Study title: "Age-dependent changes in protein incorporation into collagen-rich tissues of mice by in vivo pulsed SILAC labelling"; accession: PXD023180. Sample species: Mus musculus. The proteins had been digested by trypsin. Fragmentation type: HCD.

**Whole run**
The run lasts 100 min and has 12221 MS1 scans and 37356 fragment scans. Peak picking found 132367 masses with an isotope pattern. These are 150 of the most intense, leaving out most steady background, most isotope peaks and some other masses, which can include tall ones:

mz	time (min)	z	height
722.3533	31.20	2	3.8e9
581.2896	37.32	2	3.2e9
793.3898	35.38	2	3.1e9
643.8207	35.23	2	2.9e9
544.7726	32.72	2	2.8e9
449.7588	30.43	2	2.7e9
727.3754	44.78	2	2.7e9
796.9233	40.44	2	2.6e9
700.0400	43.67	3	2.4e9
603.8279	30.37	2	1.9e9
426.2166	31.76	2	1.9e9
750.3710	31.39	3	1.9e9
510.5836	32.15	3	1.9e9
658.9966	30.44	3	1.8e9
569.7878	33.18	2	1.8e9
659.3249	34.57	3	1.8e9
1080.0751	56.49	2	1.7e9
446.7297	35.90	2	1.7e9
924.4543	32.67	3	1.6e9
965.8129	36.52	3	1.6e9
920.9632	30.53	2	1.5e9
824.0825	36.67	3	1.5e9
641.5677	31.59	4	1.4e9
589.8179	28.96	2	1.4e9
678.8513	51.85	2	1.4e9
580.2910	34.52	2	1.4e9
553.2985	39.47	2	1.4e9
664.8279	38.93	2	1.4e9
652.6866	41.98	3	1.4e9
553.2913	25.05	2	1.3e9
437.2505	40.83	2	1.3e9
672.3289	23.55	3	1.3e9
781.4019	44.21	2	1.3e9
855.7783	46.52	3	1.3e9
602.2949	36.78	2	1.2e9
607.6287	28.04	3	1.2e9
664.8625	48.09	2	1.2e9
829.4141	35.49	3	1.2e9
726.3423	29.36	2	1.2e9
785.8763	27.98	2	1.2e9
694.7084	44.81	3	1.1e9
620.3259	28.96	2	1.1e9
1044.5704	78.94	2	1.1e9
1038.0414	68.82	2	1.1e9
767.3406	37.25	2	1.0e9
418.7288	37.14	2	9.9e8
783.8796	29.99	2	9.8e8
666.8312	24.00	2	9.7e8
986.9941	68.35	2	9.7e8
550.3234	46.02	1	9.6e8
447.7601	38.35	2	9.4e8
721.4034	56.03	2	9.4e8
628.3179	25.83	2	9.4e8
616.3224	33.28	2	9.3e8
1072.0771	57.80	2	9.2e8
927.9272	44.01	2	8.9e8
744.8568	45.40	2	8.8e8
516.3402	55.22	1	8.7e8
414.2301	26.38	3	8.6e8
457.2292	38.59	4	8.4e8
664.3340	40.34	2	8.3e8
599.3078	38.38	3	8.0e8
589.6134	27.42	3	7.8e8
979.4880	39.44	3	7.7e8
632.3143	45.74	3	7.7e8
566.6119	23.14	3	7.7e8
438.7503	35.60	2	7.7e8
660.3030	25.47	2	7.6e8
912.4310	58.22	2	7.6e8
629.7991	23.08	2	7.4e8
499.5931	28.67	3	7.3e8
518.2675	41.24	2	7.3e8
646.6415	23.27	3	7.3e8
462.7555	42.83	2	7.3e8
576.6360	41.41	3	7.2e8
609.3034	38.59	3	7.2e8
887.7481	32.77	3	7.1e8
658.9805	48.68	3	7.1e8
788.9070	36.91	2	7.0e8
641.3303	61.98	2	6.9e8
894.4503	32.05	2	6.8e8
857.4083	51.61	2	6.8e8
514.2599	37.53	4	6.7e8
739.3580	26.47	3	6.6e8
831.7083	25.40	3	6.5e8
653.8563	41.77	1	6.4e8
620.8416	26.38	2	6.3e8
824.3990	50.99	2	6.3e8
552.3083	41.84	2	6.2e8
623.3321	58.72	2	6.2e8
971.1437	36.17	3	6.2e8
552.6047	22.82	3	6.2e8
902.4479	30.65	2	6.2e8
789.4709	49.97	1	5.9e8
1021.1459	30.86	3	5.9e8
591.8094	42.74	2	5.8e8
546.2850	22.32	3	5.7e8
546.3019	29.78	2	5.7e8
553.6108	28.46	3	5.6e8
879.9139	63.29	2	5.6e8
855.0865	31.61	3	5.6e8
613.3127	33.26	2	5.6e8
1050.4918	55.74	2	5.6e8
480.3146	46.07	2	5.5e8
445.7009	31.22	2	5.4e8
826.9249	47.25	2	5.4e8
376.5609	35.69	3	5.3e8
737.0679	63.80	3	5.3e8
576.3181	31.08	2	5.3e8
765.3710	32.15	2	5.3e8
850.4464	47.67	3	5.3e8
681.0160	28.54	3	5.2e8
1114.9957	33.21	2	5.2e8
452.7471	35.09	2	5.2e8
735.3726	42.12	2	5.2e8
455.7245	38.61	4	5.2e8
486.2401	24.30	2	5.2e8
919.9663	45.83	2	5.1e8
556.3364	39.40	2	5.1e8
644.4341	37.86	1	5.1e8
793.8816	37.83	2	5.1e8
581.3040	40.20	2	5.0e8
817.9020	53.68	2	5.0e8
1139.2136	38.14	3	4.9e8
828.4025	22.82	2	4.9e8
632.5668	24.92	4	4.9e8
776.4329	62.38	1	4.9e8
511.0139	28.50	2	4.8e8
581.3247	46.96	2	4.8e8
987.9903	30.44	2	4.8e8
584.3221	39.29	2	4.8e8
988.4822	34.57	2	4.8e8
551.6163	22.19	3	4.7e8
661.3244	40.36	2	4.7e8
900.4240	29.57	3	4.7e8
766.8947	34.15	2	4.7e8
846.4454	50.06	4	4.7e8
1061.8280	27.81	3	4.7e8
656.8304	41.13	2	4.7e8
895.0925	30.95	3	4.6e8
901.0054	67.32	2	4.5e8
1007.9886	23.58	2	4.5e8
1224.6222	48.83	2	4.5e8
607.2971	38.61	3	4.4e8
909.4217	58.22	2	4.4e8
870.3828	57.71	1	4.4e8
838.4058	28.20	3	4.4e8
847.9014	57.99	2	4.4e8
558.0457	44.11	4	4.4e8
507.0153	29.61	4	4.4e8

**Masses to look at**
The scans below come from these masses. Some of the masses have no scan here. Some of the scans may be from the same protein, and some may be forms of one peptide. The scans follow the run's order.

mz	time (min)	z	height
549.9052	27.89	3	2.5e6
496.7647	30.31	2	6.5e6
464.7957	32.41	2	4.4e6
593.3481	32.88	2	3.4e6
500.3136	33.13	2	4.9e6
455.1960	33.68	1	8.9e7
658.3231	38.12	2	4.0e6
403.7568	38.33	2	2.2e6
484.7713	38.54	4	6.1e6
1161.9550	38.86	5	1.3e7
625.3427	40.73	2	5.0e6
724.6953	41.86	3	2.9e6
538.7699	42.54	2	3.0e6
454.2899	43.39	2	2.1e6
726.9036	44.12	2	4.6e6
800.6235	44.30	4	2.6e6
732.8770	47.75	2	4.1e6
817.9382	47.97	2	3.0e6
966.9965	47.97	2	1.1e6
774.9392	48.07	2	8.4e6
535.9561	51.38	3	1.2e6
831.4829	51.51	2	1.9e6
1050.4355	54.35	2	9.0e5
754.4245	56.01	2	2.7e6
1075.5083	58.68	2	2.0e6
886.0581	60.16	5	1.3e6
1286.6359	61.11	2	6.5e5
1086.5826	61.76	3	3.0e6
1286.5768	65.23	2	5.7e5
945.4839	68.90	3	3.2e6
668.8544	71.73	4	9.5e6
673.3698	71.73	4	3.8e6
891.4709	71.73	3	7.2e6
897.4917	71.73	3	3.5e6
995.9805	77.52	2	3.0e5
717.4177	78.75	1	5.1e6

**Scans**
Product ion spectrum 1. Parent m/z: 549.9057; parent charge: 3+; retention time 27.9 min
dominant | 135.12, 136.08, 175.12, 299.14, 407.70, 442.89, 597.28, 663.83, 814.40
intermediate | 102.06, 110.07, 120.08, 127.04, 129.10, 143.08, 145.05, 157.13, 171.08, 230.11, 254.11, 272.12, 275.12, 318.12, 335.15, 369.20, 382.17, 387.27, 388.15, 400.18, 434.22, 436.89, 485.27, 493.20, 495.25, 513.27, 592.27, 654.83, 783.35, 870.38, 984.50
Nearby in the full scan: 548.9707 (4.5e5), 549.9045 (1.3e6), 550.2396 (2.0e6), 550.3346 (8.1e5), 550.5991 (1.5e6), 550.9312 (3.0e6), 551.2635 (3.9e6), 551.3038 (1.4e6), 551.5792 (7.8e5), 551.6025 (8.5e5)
Assigned peaks: y1 +R = 175.12, y2 +C(+57.02) = 335.15, y3 +V = 434.22, y4 +Y = 597.28, y6 +GE = 783.35, y7 +S = 870.38, b2 +HH = 275.12, b4 +MS = 493.20, b5 +V = 592.27, y2-NH3 = 318.12, b3-H2O = 388.15, imm E = 102.06, imm H = 110.07, imm Y = 136.08
Candidate: HHMSVADSGEYVC(+57.02)R [99%]
Source protein: Basement membrane-specific heparan sulfate proteoglycan core protein (Hspg2, Q05793)

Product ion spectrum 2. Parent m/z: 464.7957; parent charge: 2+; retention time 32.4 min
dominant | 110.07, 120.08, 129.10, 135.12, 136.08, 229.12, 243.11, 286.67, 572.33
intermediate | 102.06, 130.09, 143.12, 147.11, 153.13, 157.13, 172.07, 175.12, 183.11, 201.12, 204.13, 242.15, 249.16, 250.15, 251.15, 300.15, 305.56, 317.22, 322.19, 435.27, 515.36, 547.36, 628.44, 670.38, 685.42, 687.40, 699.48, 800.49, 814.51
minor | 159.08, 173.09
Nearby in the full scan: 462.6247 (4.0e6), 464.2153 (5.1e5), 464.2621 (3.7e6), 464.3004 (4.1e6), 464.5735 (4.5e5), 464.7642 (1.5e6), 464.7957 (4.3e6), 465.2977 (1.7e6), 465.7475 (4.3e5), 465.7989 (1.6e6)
Assigned peaks: y1 +K = 147.11, y2 +G = 204.13, y3 +L = 317.22, y6 +QIE = 687.40, y7 +L = 800.49, y1-H2O = 129.10, y1-NH3 = 130.09, y6-NH3 = 670.38, imm E = 102.06
Candidate: KLQIELGK [90%]
Source protein: Lamin-B1 (Lmnb1, P14733)

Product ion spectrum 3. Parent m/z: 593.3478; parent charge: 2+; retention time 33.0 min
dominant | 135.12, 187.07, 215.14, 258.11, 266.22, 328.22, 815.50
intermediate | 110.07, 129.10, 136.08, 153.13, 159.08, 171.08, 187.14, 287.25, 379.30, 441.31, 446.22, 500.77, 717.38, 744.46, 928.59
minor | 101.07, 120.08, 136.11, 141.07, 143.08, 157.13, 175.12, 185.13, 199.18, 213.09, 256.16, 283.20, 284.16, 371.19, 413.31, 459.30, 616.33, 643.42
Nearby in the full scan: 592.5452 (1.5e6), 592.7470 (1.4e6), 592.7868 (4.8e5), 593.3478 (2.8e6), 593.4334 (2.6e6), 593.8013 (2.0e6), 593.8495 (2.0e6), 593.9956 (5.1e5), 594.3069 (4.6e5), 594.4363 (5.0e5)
Assigned peaks: y1 +K(+6.02) = 153.13, y2 +K(+6.02) = 287.25, y4 +GD = 459.30, y6 +AL = 643.42, y7 +T = 744.46, y8 +A = 815.50, y9 +L = 928.59, b2 +DA = 187.07, b3 +A = 258.11, b4 +L = 371.19, y1-H2O = 135.12, y1-NH3 = 136.11, a2 = 159.08, int(AAL) = 256.16
Candidate: DAALATALGDK(+6.02)K(+6.02) [99%]
Source protein: Lamin-B1 (Lmnb1, P14733)

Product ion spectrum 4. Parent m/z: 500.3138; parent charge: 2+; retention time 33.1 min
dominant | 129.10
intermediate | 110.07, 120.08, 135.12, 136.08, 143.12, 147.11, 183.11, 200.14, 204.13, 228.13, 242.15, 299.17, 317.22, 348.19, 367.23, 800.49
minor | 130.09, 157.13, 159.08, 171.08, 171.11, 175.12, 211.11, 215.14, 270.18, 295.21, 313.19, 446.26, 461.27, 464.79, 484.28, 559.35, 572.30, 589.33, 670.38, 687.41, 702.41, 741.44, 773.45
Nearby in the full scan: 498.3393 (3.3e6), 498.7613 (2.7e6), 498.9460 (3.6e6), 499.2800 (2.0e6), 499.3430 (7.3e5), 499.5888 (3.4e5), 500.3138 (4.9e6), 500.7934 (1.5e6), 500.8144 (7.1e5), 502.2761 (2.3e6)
Compared with scan 2, the neutral mass is about 71.04 Da heavier. The peaks in common include that scan's y1, y2, y3, y6 and y7.
Assigned peaks: y1 +K = 147.11, y2 +G = 204.13, y3 +L = 317.22, y4 +E = 446.26, y5 +I = 559.35, y6 +Q = 687.41, y7 +L = 800.49, y8 2+ +K = 464.79, b2 +AK = 200.14, y1-H2O = 129.10, y1-NH3 = 130.09, y6-NH3 = 670.38, b2-NH3 = 183.11, b3-H2O = 295.21, int(LQIE) = 484.28
Candidate: AKLQIELGK [99%]
Source protein: Lamin-B1 (Lmnb1, P14733)

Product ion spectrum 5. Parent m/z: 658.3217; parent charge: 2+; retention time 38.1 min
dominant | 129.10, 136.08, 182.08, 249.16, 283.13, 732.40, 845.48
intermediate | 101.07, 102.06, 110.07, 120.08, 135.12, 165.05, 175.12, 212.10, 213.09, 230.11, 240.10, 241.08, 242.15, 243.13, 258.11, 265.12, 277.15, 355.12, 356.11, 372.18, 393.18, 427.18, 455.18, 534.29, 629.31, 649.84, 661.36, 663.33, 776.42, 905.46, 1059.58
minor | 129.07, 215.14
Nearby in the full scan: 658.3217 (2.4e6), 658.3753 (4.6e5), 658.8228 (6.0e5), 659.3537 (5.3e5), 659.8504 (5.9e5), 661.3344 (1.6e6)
Assigned peaks: y1 +Y = 182.08, y2 +T = 283.13, b2 +LY = 277.15, b4 +KE = 534.29, b5 +E = 663.33, b6 +L = 776.42, b7 +E = 905.46, y2-H2O = 265.12, y3-H2O = 393.18, a2 = 249.16, int(QT-H2O) = 212.10, int(EL-CO) = 215.14, int(QT) = 230.11, int(EQ-H2O) = 240.10, int(EL) = 243.13, int(EQ) = 258.11, int(EEL) = 372.18, imm Q = 101.07, imm E = 102.06, imm Y = 136.08
Candidate: LYKEELEQTY [99%]
Source protein: Lamin-B1 (Lmnb1, P14733)

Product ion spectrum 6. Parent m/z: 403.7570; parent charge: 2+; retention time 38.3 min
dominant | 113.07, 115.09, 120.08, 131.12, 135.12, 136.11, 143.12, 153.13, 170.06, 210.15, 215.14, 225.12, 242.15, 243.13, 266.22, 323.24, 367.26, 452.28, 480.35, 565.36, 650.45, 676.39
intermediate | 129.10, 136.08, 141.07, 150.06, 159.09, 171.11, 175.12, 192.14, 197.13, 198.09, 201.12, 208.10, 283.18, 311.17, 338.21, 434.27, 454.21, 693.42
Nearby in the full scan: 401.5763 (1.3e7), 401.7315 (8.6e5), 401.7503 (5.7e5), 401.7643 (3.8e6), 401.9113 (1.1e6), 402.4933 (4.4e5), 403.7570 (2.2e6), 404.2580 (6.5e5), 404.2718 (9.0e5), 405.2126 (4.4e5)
Assigned peaks: y1 +K(+6.02) = 153.13, y2 +G = 210.15, y3 +L = 323.24, y4 +E = 452.28, y5 +I = 565.36, y6 +Q = 693.42, b2 +LQ = 242.15, y1-H2O = 135.12, y1-NH3 = 136.11, y2-H2O = 192.14, y4-H2O = 434.27, y6-NH3 = 676.39, b2-NH3 = 225.12, b3-NH3 = 338.21, int(LG-CO) = 143.12, int(LG) = 171.11, int(IE-CO) = 215.14, int(IE) = 243.13
Candidate: LQIELGK(+6.02) [75%]; alternatively LQIEIGK(+6.02) [20%]
These differ only by I and L, which have the same mass.
Source protein: Lamin-B1 (Lmnb1, P14733) (or a close relative)

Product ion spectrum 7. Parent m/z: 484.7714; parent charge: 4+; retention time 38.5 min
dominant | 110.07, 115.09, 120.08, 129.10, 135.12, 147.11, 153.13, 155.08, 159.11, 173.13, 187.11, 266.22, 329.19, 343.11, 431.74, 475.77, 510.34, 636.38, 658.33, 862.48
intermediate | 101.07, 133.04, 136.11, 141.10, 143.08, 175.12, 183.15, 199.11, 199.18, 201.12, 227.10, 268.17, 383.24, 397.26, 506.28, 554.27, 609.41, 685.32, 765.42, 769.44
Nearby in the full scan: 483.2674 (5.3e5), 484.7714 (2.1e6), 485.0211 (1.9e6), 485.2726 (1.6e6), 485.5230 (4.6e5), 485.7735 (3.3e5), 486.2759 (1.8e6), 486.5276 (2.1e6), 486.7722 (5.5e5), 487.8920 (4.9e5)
Assigned peaks: y1 +K = 147.11, y3 +HV = 383.24, y6 +GPV = 636.38, y7 +E = 765.42, y8 +P = 862.48, y8 2+ = 431.74, b2 +SV = 187.11, y1-H2O = 129.10, y15-H2O 2+ = 769.44, b7-H2O = 658.33, a2 = 159.11, imm H = 110.07
Candidate: SVHGPPTVSVLPEGPVHVK [90%]
Source protein: Basement membrane-specific heparan sulfate proteoglycan core protein (Hspg2, Q05793)

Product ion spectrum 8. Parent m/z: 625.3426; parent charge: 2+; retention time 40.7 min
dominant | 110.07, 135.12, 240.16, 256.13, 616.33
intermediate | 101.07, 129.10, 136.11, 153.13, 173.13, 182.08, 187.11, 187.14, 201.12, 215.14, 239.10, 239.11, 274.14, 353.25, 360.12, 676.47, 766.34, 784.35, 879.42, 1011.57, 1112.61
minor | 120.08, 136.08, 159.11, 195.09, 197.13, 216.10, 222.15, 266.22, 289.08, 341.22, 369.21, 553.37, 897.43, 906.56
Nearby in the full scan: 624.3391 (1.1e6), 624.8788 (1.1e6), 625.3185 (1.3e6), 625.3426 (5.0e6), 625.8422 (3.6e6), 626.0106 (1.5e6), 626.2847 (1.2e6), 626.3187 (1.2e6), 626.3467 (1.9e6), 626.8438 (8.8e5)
Assigned peaks: y1 +K(+6.02) = 153.13, y2 +S = 240.16, y3 +L = 353.25, y5 +SL = 553.37, y9 = 1011.57, y10 +T = 1112.61, b2 +HT = 239.11, b7 = 784.35, b8 +L = 897.43, y1-H2O = 135.12, y1-NH3 = 136.11, y2-H2O = 222.15, b7-H2O = 766.34, b8-H2O = 879.42, precursor-H2O 2+ = 616.33, int(SL-CO) = 173.13, int(SL) = 201.12, imm H = 110.07
Candidate: HTESLESLLSK(+6.02) [99%]
Source protein: Cytoskeleton-associated protein 4 (Ckap4, Q8BMK4)

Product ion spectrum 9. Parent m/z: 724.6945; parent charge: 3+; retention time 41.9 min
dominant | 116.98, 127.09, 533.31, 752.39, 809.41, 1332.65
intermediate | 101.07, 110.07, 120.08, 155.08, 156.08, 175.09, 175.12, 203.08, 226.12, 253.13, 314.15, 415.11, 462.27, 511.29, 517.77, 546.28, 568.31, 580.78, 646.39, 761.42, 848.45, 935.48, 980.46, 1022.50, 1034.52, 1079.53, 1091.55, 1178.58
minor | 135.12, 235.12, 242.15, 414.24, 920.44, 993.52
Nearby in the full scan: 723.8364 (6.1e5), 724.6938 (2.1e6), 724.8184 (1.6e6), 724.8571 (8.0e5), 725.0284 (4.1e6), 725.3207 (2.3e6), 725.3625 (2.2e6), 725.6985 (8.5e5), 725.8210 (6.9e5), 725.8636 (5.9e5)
Assigned peaks: y1 +R = 175.12, y4 +STV = 462.27, y5 +A = 533.31, y6 +L = 646.39, y7 +D = 761.42, y8 +S = 848.45, y9 +S = 935.48, y10 +S = 1022.50, y11 +G = 1079.53, b2 +AM = 203.08, b9 = 980.46, y18-NH3 2+ = 920.44, a2 = 175.09, imm Q = 101.07, imm H = 110.07
Candidate: AMLQEHVGNLGSSSDLASTVR [99%]
Source protein: Cytoskeleton-associated protein 4 (Ckap4, Q8BMK4)

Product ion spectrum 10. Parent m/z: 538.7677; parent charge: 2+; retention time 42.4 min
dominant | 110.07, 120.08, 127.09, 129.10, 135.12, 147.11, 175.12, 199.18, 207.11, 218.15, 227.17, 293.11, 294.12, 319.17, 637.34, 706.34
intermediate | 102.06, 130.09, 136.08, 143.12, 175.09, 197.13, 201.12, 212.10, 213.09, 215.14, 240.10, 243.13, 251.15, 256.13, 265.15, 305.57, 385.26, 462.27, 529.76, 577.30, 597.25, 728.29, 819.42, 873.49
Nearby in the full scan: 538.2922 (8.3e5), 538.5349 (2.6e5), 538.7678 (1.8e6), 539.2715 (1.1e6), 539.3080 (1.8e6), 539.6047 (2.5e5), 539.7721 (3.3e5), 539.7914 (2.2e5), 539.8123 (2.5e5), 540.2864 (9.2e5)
Assigned peaks: y1 +K = 147.11, y2 +A = 218.15, y4 +ML = 462.27, y5 +D = 577.30, y6 +E = 706.34, y7 +L = 819.42, y1-H2O = 129.10, y1-NH3 = 130.09, y2-NH3 = 201.12, b2-H2O = 240.10, b5-H2O = 597.25, b6-H2O = 728.29, precursor-H2O 2+ = 529.76, imm E = 102.06
Candidate: QELEDMLAK [99%]
Source protein: Lamin-B1 (Lmnb1, P14733)

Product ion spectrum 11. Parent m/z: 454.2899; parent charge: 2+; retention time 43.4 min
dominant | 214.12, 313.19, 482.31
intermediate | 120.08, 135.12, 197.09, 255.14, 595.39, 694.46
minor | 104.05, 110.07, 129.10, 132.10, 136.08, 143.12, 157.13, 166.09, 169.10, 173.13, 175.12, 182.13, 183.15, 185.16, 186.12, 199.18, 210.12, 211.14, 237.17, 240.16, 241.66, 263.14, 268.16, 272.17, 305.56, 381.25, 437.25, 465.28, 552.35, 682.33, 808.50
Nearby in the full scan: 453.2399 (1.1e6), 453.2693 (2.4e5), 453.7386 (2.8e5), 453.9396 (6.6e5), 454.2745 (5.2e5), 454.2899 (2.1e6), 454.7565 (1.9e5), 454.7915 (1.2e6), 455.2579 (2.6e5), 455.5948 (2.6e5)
Assigned peaks: none
Candidate: no confident match

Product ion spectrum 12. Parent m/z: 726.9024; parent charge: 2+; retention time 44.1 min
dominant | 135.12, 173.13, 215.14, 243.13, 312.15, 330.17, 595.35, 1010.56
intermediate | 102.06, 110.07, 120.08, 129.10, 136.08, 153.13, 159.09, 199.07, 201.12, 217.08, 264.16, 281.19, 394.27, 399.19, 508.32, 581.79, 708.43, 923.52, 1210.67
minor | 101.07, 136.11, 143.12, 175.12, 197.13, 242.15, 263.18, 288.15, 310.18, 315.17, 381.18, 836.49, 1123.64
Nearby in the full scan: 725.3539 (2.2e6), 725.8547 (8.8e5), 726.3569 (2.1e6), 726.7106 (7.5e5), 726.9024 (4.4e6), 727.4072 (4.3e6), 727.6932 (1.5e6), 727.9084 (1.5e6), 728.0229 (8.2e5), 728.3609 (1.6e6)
Assigned peaks: y1 +K(+6.02) = 153.13, y2 +Q = 281.19, y3 +L = 394.27, y4 +N = 508.32, y5 +S = 595.35, y6 +L = 708.43, y7 +Q = 836.49, y8 +S = 923.52, y9 +S = 1010.56, y10 +L = 1123.64, y11 +S = 1210.67, b2 +IE = 243.13, b3 +S = 330.17, y1-H2O = 135.12, y1-NH3 = 136.11, y2-H2O = 263.18, y2-NH3 = 264.16, b3-H2O = 312.15, a2 = 215.14, int(SL-CO) = 173.13, int(ES-H2O) = 199.07, int(SL) = 201.12, int(ES) = 217.08, int(QL) = 242.15, int(SLS) = 288.15, int(LSN) = 315.17, imm Q = 101.07, imm E = 102.06
Candidate: IESLSSQLSNLQK(+6.02) [99%]
Source protein: Lamin-B1 (Lmnb1, P14733)

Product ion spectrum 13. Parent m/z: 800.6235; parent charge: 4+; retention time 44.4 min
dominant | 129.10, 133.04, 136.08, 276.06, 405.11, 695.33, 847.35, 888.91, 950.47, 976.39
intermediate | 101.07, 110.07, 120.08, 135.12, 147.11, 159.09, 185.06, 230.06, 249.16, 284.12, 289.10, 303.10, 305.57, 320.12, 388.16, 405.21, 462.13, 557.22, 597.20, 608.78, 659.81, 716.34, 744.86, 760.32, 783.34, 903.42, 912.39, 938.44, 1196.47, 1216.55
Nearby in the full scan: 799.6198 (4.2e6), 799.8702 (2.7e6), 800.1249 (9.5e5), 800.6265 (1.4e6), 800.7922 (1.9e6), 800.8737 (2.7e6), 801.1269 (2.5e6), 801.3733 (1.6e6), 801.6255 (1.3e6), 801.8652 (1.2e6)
Assigned peaks: y8 = 950.47, y12 2+ = 659.81, y13 2+ +A = 695.33, y14 2+ +V = 744.86, y16 2+ +C(+57.02)Q = 888.91, y17 2+ +V = 938.44, b3 +LYQ = 405.21, y1-H2O = 135.12, a2 = 249.16, int(PAD) = 284.12, int(VC(+57.02)Q) = 388.16, int(PADSGE) = 557.22, imm Q = 101.07, imm H = 110.07, imm F = 120.08, imm C(cam) = 133.04, imm Y = 136.08
Candidate: LYQLSPADSGEYVC(+57.02)QVAGSSHPEHEASFK(+6.02) [90%]
Source protein: Basement membrane-specific heparan sulfate proteoglycan core protein (Hspg2, Q05793)

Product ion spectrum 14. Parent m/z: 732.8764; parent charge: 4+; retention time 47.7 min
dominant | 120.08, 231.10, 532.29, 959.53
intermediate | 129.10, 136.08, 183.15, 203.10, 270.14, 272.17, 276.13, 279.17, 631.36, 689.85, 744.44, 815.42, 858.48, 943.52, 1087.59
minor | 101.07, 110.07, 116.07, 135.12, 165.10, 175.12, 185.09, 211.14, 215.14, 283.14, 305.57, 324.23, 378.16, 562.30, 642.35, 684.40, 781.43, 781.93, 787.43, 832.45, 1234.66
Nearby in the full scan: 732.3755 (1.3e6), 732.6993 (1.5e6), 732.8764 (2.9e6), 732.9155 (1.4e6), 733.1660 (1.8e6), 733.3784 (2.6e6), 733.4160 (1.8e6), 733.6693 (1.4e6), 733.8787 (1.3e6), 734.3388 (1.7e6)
Assigned peaks: y1 +R = 175.12, y10 2+ = 562.30, y13 2+ +PSA = 689.85, b2 +IT = 215.14, imm H = 110.07, imm F = 120.08
Candidate: ITISKN(+0.98)DFEDAVTIPSAPTNVHASEIR with an M+2 precursor [30%]
Source protein: Myomesin-3 (Myom3, A2ABU4), if the peptide is right

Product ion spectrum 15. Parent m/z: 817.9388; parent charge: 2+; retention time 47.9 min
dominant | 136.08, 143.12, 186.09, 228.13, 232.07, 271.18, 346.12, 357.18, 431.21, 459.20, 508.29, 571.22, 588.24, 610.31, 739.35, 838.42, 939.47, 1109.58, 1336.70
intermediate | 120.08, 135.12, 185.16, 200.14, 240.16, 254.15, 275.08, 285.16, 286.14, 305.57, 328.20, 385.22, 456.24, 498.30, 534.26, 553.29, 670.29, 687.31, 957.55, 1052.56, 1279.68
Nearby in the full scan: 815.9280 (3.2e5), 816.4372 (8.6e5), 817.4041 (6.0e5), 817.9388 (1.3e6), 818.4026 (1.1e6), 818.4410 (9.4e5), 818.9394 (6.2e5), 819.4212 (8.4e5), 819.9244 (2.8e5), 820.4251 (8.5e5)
Assigned peaks: y2 +SK(+6.02) = 240.16, y4 +SE = 456.24, y5 +P = 553.29, y6 +G = 610.31, y7 +E = 739.35, y8 +V = 838.42, y9 +T = 939.47, y10 +I = 1052.56, y11 +G = 1109.58, y13 +GL = 1279.68, y14 +G = 1336.70, b3 +GAG = 186.09, y1-H2O = 135.12, b7-H2O = 508.29, int(GIG) = 228.13, int(GIGG) = 285.16, int(VEG) = 286.14
Candidate: GAGIGGLGITVEGPSESK(+6.02) [99%]
Source protein: Filamin-B (Flnb, Q80X90)

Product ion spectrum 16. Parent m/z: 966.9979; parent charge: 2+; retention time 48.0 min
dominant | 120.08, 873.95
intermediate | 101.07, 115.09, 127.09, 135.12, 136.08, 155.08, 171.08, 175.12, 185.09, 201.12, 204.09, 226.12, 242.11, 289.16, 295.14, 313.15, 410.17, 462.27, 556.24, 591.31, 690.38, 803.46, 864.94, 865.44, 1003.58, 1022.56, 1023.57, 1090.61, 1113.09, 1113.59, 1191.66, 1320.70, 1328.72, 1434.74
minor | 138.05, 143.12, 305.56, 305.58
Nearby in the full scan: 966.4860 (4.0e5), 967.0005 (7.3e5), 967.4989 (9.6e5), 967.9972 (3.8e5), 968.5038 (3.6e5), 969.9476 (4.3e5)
Assigned peaks: y1 +R = 175.12, y4 +SVT = 462.27, y5 +E = 591.31, y6 +V = 690.38, y7 +L = 803.46, y9 +SI = 1003.58, y10 +S = 1090.61, y11 +T = 1191.66, y12 +E = 1320.70, y13 +N = 1434.74, y17 2+ = 873.95, y17-H2O 2+ = 864.94, y17-NH3 2+ = 865.44, int(PG-CO) = 127.09, int(PG) = 155.08, int(SP) = 185.09, int(SI) = 201.12, int(SPG) = 242.11, int(PGSA) = 313.15, int(PGSANE) = 556.24
Candidate: VSPGSANETSSILVESVTR [99%]
Source protein: Filamin-B (Flnb, Q80X90)

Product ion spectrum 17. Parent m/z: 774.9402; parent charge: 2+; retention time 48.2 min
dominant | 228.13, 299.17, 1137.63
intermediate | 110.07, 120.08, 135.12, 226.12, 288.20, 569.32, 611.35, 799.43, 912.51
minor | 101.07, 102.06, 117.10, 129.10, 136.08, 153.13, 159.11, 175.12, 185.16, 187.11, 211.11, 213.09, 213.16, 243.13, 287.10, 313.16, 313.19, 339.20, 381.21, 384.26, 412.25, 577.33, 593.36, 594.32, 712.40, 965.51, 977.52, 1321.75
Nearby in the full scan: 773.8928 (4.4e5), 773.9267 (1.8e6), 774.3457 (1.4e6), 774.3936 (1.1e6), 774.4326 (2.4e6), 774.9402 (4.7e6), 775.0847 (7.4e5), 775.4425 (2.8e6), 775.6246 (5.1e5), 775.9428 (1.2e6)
Assigned peaks: y1 +R = 175.12, y2 +I = 288.20, y5 +PPE = 611.35, y6 +T = 712.40, y7 +S = 799.43, y8 +I = 912.51, y10 +PQ = 1137.63, y10 2+ = 569.32, y12 +AL = 1321.75, b2 +VQ = 228.13, b3 +A = 299.17, b4 +L = 412.25, y5-NH3 = 594.32, b2-NH3 = 211.11, a4 = 384.26, int(PQ) = 226.12, int(EI) = 243.13, int(QAL) = 313.19, int(LPQ) = 339.20, imm Q = 101.07, imm E = 102.06
Candidate: VQALPQISTPPEIR [99%]
Source protein: Basement membrane-specific heparan sulfate proteoglycan core protein (Hspg2, Q05793)

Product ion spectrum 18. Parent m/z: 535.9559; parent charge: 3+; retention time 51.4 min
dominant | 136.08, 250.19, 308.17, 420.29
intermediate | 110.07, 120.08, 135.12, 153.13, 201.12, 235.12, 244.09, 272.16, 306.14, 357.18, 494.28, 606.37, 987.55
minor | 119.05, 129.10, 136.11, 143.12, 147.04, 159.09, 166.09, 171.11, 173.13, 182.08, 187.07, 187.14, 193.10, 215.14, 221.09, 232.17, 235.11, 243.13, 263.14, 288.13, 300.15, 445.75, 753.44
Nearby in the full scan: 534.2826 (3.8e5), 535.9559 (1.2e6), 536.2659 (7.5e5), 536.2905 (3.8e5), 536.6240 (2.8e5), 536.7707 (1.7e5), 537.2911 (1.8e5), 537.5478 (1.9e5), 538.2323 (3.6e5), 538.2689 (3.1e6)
Assigned peaks: y1 +K(+6.02) = 153.13, y5 = 606.37, y6 +F = 753.44, y7 2+ +H = 445.75, y8 +P = 987.55, y8 2+ = 494.28, b2 +YG = 221.09, y1-H2O = 135.12, y1-NH3 = 136.11, a2 = 193.10, int(GGE) = 244.09, int(GEL) = 300.15, int(GGEL) = 357.18, imm H = 110.07, imm F = 120.08, imm Y = 136.08, imm W = 159.09
Candidate: YGGELVPHFPAWVK(+6.02) [90%]
Source protein: Filamin-B (Flnb, Q80X90)

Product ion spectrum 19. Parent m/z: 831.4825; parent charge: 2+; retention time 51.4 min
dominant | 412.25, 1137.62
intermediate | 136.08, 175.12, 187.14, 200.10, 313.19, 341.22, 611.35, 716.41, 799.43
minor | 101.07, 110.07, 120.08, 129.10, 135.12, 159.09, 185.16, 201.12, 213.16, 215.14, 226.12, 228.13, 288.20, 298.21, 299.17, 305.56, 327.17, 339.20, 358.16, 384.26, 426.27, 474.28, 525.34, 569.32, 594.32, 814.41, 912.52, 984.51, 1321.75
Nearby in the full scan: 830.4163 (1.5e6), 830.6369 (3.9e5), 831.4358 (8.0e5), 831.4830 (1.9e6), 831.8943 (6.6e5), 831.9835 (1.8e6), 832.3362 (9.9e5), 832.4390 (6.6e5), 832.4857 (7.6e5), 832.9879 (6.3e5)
Against scan 17, the neutral mass is about 113.08 Da heavier. Recurring here: that scan's y1, y2, y5, y7, y8, y10, y10 2+ and y12. Moved by the same mass: that scan's b2 to 341.22 (b3 here), b3 to 412.25 (b4 here), b4 to 525.34 (b5 here).
Assigned peaks: y1 +R = 175.12, y2 +I = 288.20, y5 +PPE = 611.35, y7 +ST = 799.43, y8 +I = 912.52, y10 +PQ = 1137.62, y10 2+ = 569.32, y12 +AL = 1321.75, b2 +LV = 213.16, b3 +Q = 341.22, b4 +A = 412.25, b5 +L = 525.34, y5-NH3 = 594.32, a2 = 185.16, a4 = 384.26, int(QA) = 200.10, int(IS) = 201.12, int(PQ) = 226.12, int(VQ) = 228.13, int(VQA) = 299.17, int(QAL) = 313.19, int(LPQ) = 339.20, imm Q = 101.07
Candidate: LVQALPQISTPPEIR [99%]
Source protein: Basement membrane-specific heparan sulfate proteoglycan core protein (Hspg2, Q05793)

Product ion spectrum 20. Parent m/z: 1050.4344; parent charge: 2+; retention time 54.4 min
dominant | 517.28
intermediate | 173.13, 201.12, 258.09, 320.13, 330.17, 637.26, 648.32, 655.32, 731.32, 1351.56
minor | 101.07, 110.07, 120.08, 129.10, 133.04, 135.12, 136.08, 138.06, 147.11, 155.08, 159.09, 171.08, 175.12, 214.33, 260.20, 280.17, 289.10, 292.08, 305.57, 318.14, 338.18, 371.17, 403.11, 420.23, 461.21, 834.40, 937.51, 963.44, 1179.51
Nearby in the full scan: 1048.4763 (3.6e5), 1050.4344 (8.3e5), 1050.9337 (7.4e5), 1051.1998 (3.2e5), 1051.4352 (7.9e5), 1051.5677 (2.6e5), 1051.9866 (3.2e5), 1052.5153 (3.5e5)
Assigned peaks: y1 +K = 147.11, y2 +L = 260.20, y3 +C(+57.02) = 420.23, y4 +P = 517.28, y5 +M = 648.32, y6 +W = 834.40, y7 +E = 963.44, y9 +SE = 1179.51, y11 +GD = 1351.56, b2 +SI = 201.12, b3 +E = 330.17, b4 +M = 461.21, y1-H2O = 129.10, y12-H2O 2+ = 731.32, a2 = 173.13, int(PC(+57.02)) = 258.09, int(C(+57.02)Q) = 289.10, int(MC(+57.02)) = 292.08, int(PC(+57.02)L) = 371.17, imm Q = 101.07, imm C(cam) = 133.04, imm W = 159.09
Candidate: SIEMC(+57.02)QGDSEEWMPC(+57.02)LK [99%]
Source protein: Myomesin-3 (Myom3, A2ABU4)

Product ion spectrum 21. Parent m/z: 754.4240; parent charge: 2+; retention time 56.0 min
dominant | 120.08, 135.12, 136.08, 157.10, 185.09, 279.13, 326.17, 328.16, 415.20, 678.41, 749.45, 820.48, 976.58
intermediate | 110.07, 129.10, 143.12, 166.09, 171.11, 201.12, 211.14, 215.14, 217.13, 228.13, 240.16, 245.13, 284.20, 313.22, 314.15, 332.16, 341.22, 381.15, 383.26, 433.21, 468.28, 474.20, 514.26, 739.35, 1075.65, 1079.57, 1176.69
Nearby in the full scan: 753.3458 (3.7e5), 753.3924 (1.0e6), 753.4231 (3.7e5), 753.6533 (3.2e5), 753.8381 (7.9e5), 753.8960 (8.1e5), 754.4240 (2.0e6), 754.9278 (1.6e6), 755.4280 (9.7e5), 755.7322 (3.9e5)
Assigned peaks: y2 +SK(+6.02) = 240.16, y4 +DL = 468.28, y6 +PL = 678.41, y7 +A = 749.45, y8 +A = 820.48, y10 +GV = 976.58, y11 +V = 1075.65, y12 +T = 1176.69, b2 +SP = 185.09, b3 +F = 332.16, b4 +T = 433.21, y1-H2O = 135.12, b3-H2O = 314.15, b4-H2O = 415.20, b5-H2O = 514.26, a2 = 157.10, int(VA-CO) = 143.12, int(VA) = 171.11, int(TV) = 201.12, int(PL) = 211.14, int(PF-CO) = 217.13, int(GVA) = 228.13, int(PF) = 245.13, int(PLD) = 326.17, imm F = 120.08
Candidate: SPFTVGVAAPLDLSK(+6.02) [99%]
Source protein: Filamin-B (Flnb, Q80X90)

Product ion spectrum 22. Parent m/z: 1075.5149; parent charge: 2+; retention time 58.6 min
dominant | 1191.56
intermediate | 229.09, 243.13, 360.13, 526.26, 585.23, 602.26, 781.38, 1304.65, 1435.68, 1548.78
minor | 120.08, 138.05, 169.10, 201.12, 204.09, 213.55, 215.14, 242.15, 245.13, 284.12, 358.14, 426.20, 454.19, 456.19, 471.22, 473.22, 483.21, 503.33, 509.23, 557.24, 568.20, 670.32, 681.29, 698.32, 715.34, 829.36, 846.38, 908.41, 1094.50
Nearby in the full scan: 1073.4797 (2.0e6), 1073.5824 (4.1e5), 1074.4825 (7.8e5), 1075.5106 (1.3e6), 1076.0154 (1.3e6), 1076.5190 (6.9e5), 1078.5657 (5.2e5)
Assigned peaks: y8 = 908.41, y10 +SV = 1094.50, y11 +P = 1191.56, y12 +L = 1304.65, y13 +M = 1435.68, y14 +L = 1548.78, b2 +LE = 243.13, b4 +NN = 471.22, b5 +M = 602.26, b6 +L = 715.34, b7 +M = 846.38, b4-NH3 = 454.19, b5-NH3 = 585.23, b6-NH3 = 698.32, b7-NH3 = 829.36, a2 = 215.14, int(NN) = 229.09, int(ML) = 245.13, int(ENN) = 358.14, int(NNM) = 360.13, int(NNML) = 473.22
Candidate: LENNMLMLPSVRPEDAGTY [90%]
Source protein: Basement membrane-specific heparan sulfate proteoglycan core protein (Hspg2, Q05793)

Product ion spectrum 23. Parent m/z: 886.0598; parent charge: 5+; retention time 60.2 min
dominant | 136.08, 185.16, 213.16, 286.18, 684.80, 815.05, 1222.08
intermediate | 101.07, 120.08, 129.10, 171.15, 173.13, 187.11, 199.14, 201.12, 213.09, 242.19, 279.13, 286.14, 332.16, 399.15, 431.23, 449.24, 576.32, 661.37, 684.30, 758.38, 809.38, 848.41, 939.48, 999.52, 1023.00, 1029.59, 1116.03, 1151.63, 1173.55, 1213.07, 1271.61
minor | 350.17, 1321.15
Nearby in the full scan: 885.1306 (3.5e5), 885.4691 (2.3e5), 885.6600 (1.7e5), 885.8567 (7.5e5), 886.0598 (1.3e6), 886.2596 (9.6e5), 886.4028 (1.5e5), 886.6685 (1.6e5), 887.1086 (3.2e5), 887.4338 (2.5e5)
Assigned peaks: y18 2+ = 1023.00, y20 2+ +AD = 1116.03, y21 2+ +D = 1173.55, y22 2+ +P = 1222.08, y22 3+ = 815.05, y23 2+ +V = 1271.61, y24 2+ +V = 1321.15, b2 +VI = 213.16, b10 = 1151.63, b10 2+ = 576.32, b12 2+ +LG = 661.37, y1-H2O = 129.10, y2-H2O = 242.19, y22-H2O 2+ = 1213.07, a2 = 185.16, int(VV-CO) = 171.15, int(SV) = 187.11, int(VV) = 199.14, int(PD) = 213.09, int(DLG) = 286.14, int(SVV) = 286.18, int(YSV-H2O) = 332.16, int(YSV) = 350.17, int(PDAD) = 399.15, int(YSVV) = 449.24, imm Q = 101.07, imm Y = 136.08
Candidate: VILKEPDLQDLGIYSVVVPDADEDTSASHTLTEEELNKLK with an M+2 precursor [60%]
Source protein: Myomesin-3 (Myom3, A2ABU4), if the peptide is right

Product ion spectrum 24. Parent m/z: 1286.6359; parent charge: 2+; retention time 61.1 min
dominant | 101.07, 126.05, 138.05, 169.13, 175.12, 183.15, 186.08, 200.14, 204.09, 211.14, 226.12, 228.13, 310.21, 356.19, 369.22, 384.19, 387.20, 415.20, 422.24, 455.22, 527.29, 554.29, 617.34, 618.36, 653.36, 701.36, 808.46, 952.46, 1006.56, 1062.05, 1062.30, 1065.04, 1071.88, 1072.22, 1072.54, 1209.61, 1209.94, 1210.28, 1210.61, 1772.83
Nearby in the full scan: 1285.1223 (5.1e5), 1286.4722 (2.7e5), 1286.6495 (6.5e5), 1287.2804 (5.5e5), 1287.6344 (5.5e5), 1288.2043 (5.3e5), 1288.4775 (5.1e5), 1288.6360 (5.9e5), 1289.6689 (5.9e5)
Assigned peaks: y4 = 527.29, y7 +PAI = 808.46, y9 +PT = 1006.56, y16 = 1772.83, b7 = 554.29, b8 +V = 653.36, a2 = 169.13, int(PAG) = 226.12, int(PAGSA) = 384.19, int(PAGSAA) = 455.22
Candidate: VPAGSAAVFPC(+57.02)MASGYPTPAITWSK(+6.02) [90%]
Source protein: Basement membrane-specific heparan sulfate proteoglycan core protein (Hspg2, Q05793)

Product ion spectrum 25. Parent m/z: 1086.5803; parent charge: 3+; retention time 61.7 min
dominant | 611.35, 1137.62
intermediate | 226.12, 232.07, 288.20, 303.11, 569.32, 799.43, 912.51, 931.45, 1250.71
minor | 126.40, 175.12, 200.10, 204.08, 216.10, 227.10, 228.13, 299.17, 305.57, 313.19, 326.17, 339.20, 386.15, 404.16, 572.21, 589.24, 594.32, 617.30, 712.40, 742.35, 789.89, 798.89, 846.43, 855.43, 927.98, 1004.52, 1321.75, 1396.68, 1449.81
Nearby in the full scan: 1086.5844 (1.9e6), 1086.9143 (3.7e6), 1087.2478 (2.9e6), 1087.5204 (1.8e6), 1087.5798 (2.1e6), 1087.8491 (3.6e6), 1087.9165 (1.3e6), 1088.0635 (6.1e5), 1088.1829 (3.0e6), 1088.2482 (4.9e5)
Relative to scan 19, this peptide measures about 1595.77 Da heavier. The peaks in common include scan 19's y1, y2, y5, y7, y8, y10, y10 2+ and y12.
Assigned peaks: y1 +R = 175.12, y2 +I = 288.20, y5 +PPE = 611.35, y6 +T = 712.40, y7 +S = 799.43, y8 +I = 912.51, y10 +PQ = 1137.62, y10 2+ = 569.32, y11 +L = 1250.71, y12 +A = 1321.75, y13 +Q = 1449.81, b2 +C(+57.02)A = 232.07, b3 +A = 303.11, b4 +T = 404.16, b6 +NA = 589.24, b15 2+ = 742.35, b16 2+ +L = 798.89, b17 2+ +L = 855.43, b20 2+ +VQA = 1004.52, y5-NH3 = 594.32, b4-H2O = 386.15, b6-NH3 = 572.21, b16-H2O 2+ = 789.89, b17-H2O 2+ = 846.43, a2 = 204.08, int(QA) = 200.10, int(TN) = 216.10, int(PQ) = 226.12, int(PE) = 227.10, int(VQ) = 228.13, int(VQA) = 299.17, int(QAL) = 313.19, int(LPQ) = 339.20
Candidate: C(+57.02)AATNAAGTTQSHVLLLVQALPQISTPPEIR [99%]
Source protein: Basement membrane-specific heparan sulfate proteoglycan core protein (Hspg2, Q05793)

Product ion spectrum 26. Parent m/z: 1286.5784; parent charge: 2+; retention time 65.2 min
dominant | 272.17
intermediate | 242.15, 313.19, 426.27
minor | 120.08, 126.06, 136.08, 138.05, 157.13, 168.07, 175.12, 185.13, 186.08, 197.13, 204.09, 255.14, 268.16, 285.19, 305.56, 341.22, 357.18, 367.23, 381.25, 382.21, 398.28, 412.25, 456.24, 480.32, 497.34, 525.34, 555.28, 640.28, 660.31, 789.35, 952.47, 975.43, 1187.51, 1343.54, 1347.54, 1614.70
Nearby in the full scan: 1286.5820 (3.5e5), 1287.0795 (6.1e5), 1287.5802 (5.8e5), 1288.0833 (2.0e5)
Assigned peaks: y1 +R = 175.12, y2 +P = 272.17, y5 +SWD = 660.31, y6 +E = 789.35, y7 +W = 975.43, y9 +PD = 1187.51, y10 +C(+57.02) = 1347.54, y13 +PGL = 1614.70, b2 +AL = 185.13, b3 +G = 242.15, b4 +A = 313.19, b5 +L = 426.27, b6 +V = 525.34, y2-NH3 = 255.14, a2 = 157.13, a4 = 285.19, a5 = 398.28, a6 = 497.34, int(PGL) = 268.16, int(GALV) = 341.22, int(PGLC(+57.02)PD) = 640.28
Candidate: ALGALVDSC(+57.02)APGLC(+57.02)PDWESWDPR [99%]
Source protein: Filamin-B (Flnb, Q80X90)

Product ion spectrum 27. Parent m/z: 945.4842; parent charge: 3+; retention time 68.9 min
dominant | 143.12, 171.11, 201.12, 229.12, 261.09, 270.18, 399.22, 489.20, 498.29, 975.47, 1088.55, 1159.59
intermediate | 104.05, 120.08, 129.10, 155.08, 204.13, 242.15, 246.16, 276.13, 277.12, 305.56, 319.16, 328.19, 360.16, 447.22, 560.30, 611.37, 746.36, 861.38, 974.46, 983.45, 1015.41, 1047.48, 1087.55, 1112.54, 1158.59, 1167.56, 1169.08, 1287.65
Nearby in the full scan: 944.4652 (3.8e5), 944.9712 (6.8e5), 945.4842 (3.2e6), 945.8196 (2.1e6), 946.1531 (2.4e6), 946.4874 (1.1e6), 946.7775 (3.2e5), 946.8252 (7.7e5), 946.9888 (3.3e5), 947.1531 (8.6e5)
Assigned peaks: y2 +GK = 204.13, y3 +D = 319.16, y4 +Q = 447.22, y5 +L = 560.30, y11 = 1167.56, y20 2+ = 1112.54, y21 2+ +I = 1169.08, b2 +GL = 171.11, b3 +V = 270.18, b4 +E = 399.22, b5 +V = 498.29, b6 +I = 611.37, y1-H2O = 129.10, y18-NH3 2+ = 983.45, y19-NH3 2+ = 1047.48, a2 = 143.12, int(VEV) = 328.19
Candidate: GLVEVIIQQLSEDDKGSYTAQLQDGK [90%]
Source protein: Myomesin-3 (Myom3, A2ABU4)
Likely co-fragmented peptide: DLMELQALIDSHFEAR (2+), giving b2 = 229.12, y2 = 246.16, b3 = 360.16, b4 = 489.20, y6 = 746.36, y7 = 861.38, y8 = 974.46, y9 = 1087.55, y10 = 1158.59

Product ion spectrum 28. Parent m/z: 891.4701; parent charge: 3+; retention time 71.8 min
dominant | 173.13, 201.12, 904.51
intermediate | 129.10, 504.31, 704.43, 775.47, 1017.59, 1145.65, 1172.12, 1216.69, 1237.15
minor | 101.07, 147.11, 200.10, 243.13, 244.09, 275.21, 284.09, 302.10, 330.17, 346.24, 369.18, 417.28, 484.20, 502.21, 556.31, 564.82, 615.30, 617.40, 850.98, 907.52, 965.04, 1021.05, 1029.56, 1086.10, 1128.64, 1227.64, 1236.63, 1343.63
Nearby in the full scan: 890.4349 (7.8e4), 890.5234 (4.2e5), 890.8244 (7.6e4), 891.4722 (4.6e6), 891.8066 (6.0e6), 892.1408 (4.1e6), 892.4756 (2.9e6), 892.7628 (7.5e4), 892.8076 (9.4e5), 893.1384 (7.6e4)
Assigned peaks: y1 +K = 147.11, y2 +K = 275.21, y3 +A = 346.24, y4 +A = 417.28, y5 +S = 504.31, y6 +L = 617.40, y7 +S = 704.43, y8 +A = 775.47, y9 +E = 904.51, y10 +L = 1017.59, y11 +Q = 1145.65, y12 +A = 1216.69, y16 2+ = 850.98, y17 2+ +L = 907.52, y18 2+ +D = 965.04, y19 2+ +E = 1029.56, y20 2+ +L = 1086.10, y22 2+ +GD = 1172.12, y23 2+ +E = 1236.63, b2 +SL = 201.12, b3 +E = 330.17, b5 +GD = 502.21, b6 +L = 615.30, b12 = 1343.63, y1-H2O = 129.10, y11-NH3 2+ = 564.82, y19-NH3 2+ = 1021.05, y23-H2O 2+ = 1227.64, b4-H2O = 369.18, b5-H2O = 484.20, a2 = 173.13, int(AQ) = 200.10, int(LE) = 243.13, int(DQ) = 244.09, int(EGD-H2O) = 284.09, int(EGD) = 302.10, imm Q = 101.07, y23 2+ M+1 = 1237.15
Candidate: SLEGDLEDLKDQIAQLEASLSAAKK [99%]
Source protein: Lamin-B1 (Lmnb1, P14733)

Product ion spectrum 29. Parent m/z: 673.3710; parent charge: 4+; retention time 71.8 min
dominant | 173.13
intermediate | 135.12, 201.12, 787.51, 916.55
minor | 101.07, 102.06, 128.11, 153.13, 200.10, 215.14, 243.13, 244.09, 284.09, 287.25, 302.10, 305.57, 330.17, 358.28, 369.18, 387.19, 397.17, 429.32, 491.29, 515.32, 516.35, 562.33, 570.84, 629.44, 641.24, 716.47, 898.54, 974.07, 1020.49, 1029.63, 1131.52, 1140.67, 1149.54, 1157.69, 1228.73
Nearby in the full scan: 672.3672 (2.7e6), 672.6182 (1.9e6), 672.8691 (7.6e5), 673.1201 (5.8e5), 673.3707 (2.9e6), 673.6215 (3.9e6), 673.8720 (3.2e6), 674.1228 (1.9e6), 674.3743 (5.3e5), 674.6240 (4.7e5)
Relative to scan 28, the neutral mass is about 18.07 Da heavier. Shared peaks include scan 28's b2 and b3. Moved by the same mass, divided by the ion's charge: that scan's y18 2+ to 974.07.
Assigned peaks: y1 +K(+6.02) = 153.13, y2 +K(+6.02) = 287.25, y3 +A = 358.28, y4 +A = 429.32, y5 +S = 516.35, y6 +L = 629.44, y7 +S = 716.47, y8 +A = 787.51, y9 +E = 916.55, y10 +L = 1029.63, y10 2+ = 515.32, y11 +Q = 1157.69, y12 +A = 1228.73, y18 2+ = 974.07, b2 +SL = 201.12, b3 +E = 330.17, b4 +G = 387.19, y1-H2O = 135.12, y9-H2O = 898.54, y11-NH3 = 1140.67, y11-NH3 2+ = 570.84, b4-H2O = 369.18, a2 = 173.13, int(AQ) = 200.10, int(LE-CO) = 215.14, int(LE) = 243.13, int(DQ) = 244.09, int(EGD-H2O) = 284.09, int(EGD) = 302.10, int(LK(+6.02)DQ) = 491.29, imm Q = 101.07, imm E = 102.06
Candidate: SLEGDLEDLK(+6.02)DQIAQLEASLSAAK(+6.02)K(+6.02) [99%]
Source protein: Lamin-B1 (Lmnb1, P14733)

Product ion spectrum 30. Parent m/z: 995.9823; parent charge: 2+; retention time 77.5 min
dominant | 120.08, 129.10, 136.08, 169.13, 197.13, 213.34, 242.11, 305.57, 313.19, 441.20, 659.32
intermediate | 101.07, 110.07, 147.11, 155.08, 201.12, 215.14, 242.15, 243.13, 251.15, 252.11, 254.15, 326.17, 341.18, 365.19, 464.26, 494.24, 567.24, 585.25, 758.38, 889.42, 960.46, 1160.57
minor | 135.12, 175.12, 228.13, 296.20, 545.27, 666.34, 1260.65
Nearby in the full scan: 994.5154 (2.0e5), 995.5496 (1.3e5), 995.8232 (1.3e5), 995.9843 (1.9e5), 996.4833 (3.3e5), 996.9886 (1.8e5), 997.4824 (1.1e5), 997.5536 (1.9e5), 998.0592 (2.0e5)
Assigned peaks: y4 = 545.27, y6 +GG = 659.32, y7 +V = 758.38, y8 +M = 889.42, y9 +A = 960.46, y11 +SL = 1160.57, b3 +SGP = 242.11, b4 +V = 341.18, b6 +ED = 585.25, b6-H2O = 567.24, a4 = 313.19, int(GGH) = 252.11, int(GPV) = 254.15, int(PVE) = 326.17, int(GGHL) = 365.19, int(PVED) = 441.20, imm H = 110.07, imm F = 120.08
Candidate: SGPVEDFVSLAMVGGHLEF [99%]
Source protein: Basement membrane-specific heparan sulfate proteoglycan core protein (Hspg2, Q05793)

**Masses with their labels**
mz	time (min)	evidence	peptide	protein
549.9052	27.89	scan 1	HHMSVADSGEYVC(+57.02)R	Hspg2
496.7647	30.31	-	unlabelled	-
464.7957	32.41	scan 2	KLQIELGK	Lmnb1
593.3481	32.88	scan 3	DAALATALGDK(+6.02)K(+6.02)	Lmnb1
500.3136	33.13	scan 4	AKLQIELGK	Lmnb1
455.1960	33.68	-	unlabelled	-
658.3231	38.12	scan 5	LYKEELEQTY	Lmnb1
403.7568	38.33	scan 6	LQIELGK(+6.02) (I or L uncertain)	Lmnb1 (or a close relative)
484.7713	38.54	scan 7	SVHGPPTVSVLPEGPVHVK	Hspg2
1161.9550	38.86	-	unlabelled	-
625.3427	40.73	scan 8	HTESLESLLSK(+6.02)	Ckap4
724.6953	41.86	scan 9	AMLQEHVGNLGSSSDLASTVR	Ckap4
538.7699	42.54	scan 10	QELEDMLAK	Lmnb1
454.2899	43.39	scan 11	unlabelled	-
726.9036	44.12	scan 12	IESLSSQLSNLQK(+6.02)	Lmnb1
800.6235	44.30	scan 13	LYQLSPADSGEYVC(+57.02)QVAGSSHPEHEASFK(+6.02)	Hspg2
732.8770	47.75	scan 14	ITISKN(+0.98)DFEDAVTIPSAPTNVHASEIR with an M+2 precursor (only a guess)	Myom3, if the peptide is right
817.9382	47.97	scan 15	GAGIGGLGITVEGPSESK(+6.02)	Flnb
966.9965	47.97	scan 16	VSPGSANETSSILVESVTR	Flnb
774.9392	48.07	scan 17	VQALPQISTPPEIR	Hspg2
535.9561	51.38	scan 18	YGGELVPHFPAWVK(+6.02)	Flnb
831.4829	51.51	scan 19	LVQALPQISTPPEIR	Hspg2
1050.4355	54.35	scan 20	SIEMC(+57.02)QGDSEEWMPC(+57.02)LK	Myom3
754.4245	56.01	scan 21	SPFTVGVAAPLDLSK(+6.02)	Flnb
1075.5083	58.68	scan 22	LENNMLMLPSVRPEDAGTY	Hspg2
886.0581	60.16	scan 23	VILKEPDLQDLGIYSVVVPDADEDTSASHTLTEEELNKLK with an M+2 precursor (uncertain)	Myom3, if the peptide is right
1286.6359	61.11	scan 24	VPAGSAAVFPC(+57.02)MASGYPTPAITWSK(+6.02)	Hspg2
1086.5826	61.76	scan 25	C(+57.02)AATNAAGTTQSHVLLLVQALPQISTPPEIR	Hspg2
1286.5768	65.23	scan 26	ALGALVDSC(+57.02)APGLC(+57.02)PDWESWDPR	Flnb
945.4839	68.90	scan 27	GLVEVIIQQLSEDDKGSYTAQLQDGK	Myom3
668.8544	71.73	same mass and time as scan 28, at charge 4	SLEGDLEDLKDQIAQLEASLSAAKK	Lmnb1
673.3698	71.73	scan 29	SLEGDLEDLK(+6.02)DQIAQLEASLSAAK(+6.02)K(+6.02)	Lmnb1
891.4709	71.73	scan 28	SLEGDLEDLKDQIAQLEASLSAAKK	Lmnb1
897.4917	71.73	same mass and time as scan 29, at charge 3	SLEGDLEDLK(+6.02)DQIAQLEASLSAAK(+6.02)K(+6.02)	Lmnb1
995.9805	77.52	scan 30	SGPVEDFVSLAMVGGHLEF	Hspg2
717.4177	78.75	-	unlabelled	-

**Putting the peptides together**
- Scans 1, 7, 13, 17, 19, 22, 24, 25 and 30: 9 peptides of Basement membrane-specific heparan sulfate proteoglycan core protein (Hspg2, Q05793). These scans cover residues 2009-2022, 2300-2328, 2429-2447, 2876-2931, 2942-2960 and 3290-3308 of its 3707 residues.
- Scans 2, 3, 4, 5, 6, 10, 12, 28 and 29: 8 peptides of Lamin-B1 (Lmnb1, P14733). These scans cover residues 102-110, 147-183, 260-269, 301-313 and 323-331 of its 588 residues. 1 of the peptides could also come from a close relative.
- Scans 8 and 9: 2 peptides of Cytoskeleton-associated protein 4 (Ckap4, Q8BMK4). These scans cover residues 410-420 and 429-449 of its 575 residues.
- Scans 15, 16, 18, 21 and 26: 5 peptides of Filamin-B (Flnb, Q80X90). These scans cover residues 170-192, 932-946, 1208-1221, 1355-1372 and 2477-2495 of its 2602 residues.
- Scans 20 and 27: 2 peptides of Myomesin-3 (Myom3, A2ABU4). These scans cover residues 409-425 and 1063-1088 of its 1439 residues. Scans 14 and 23 may belong here too.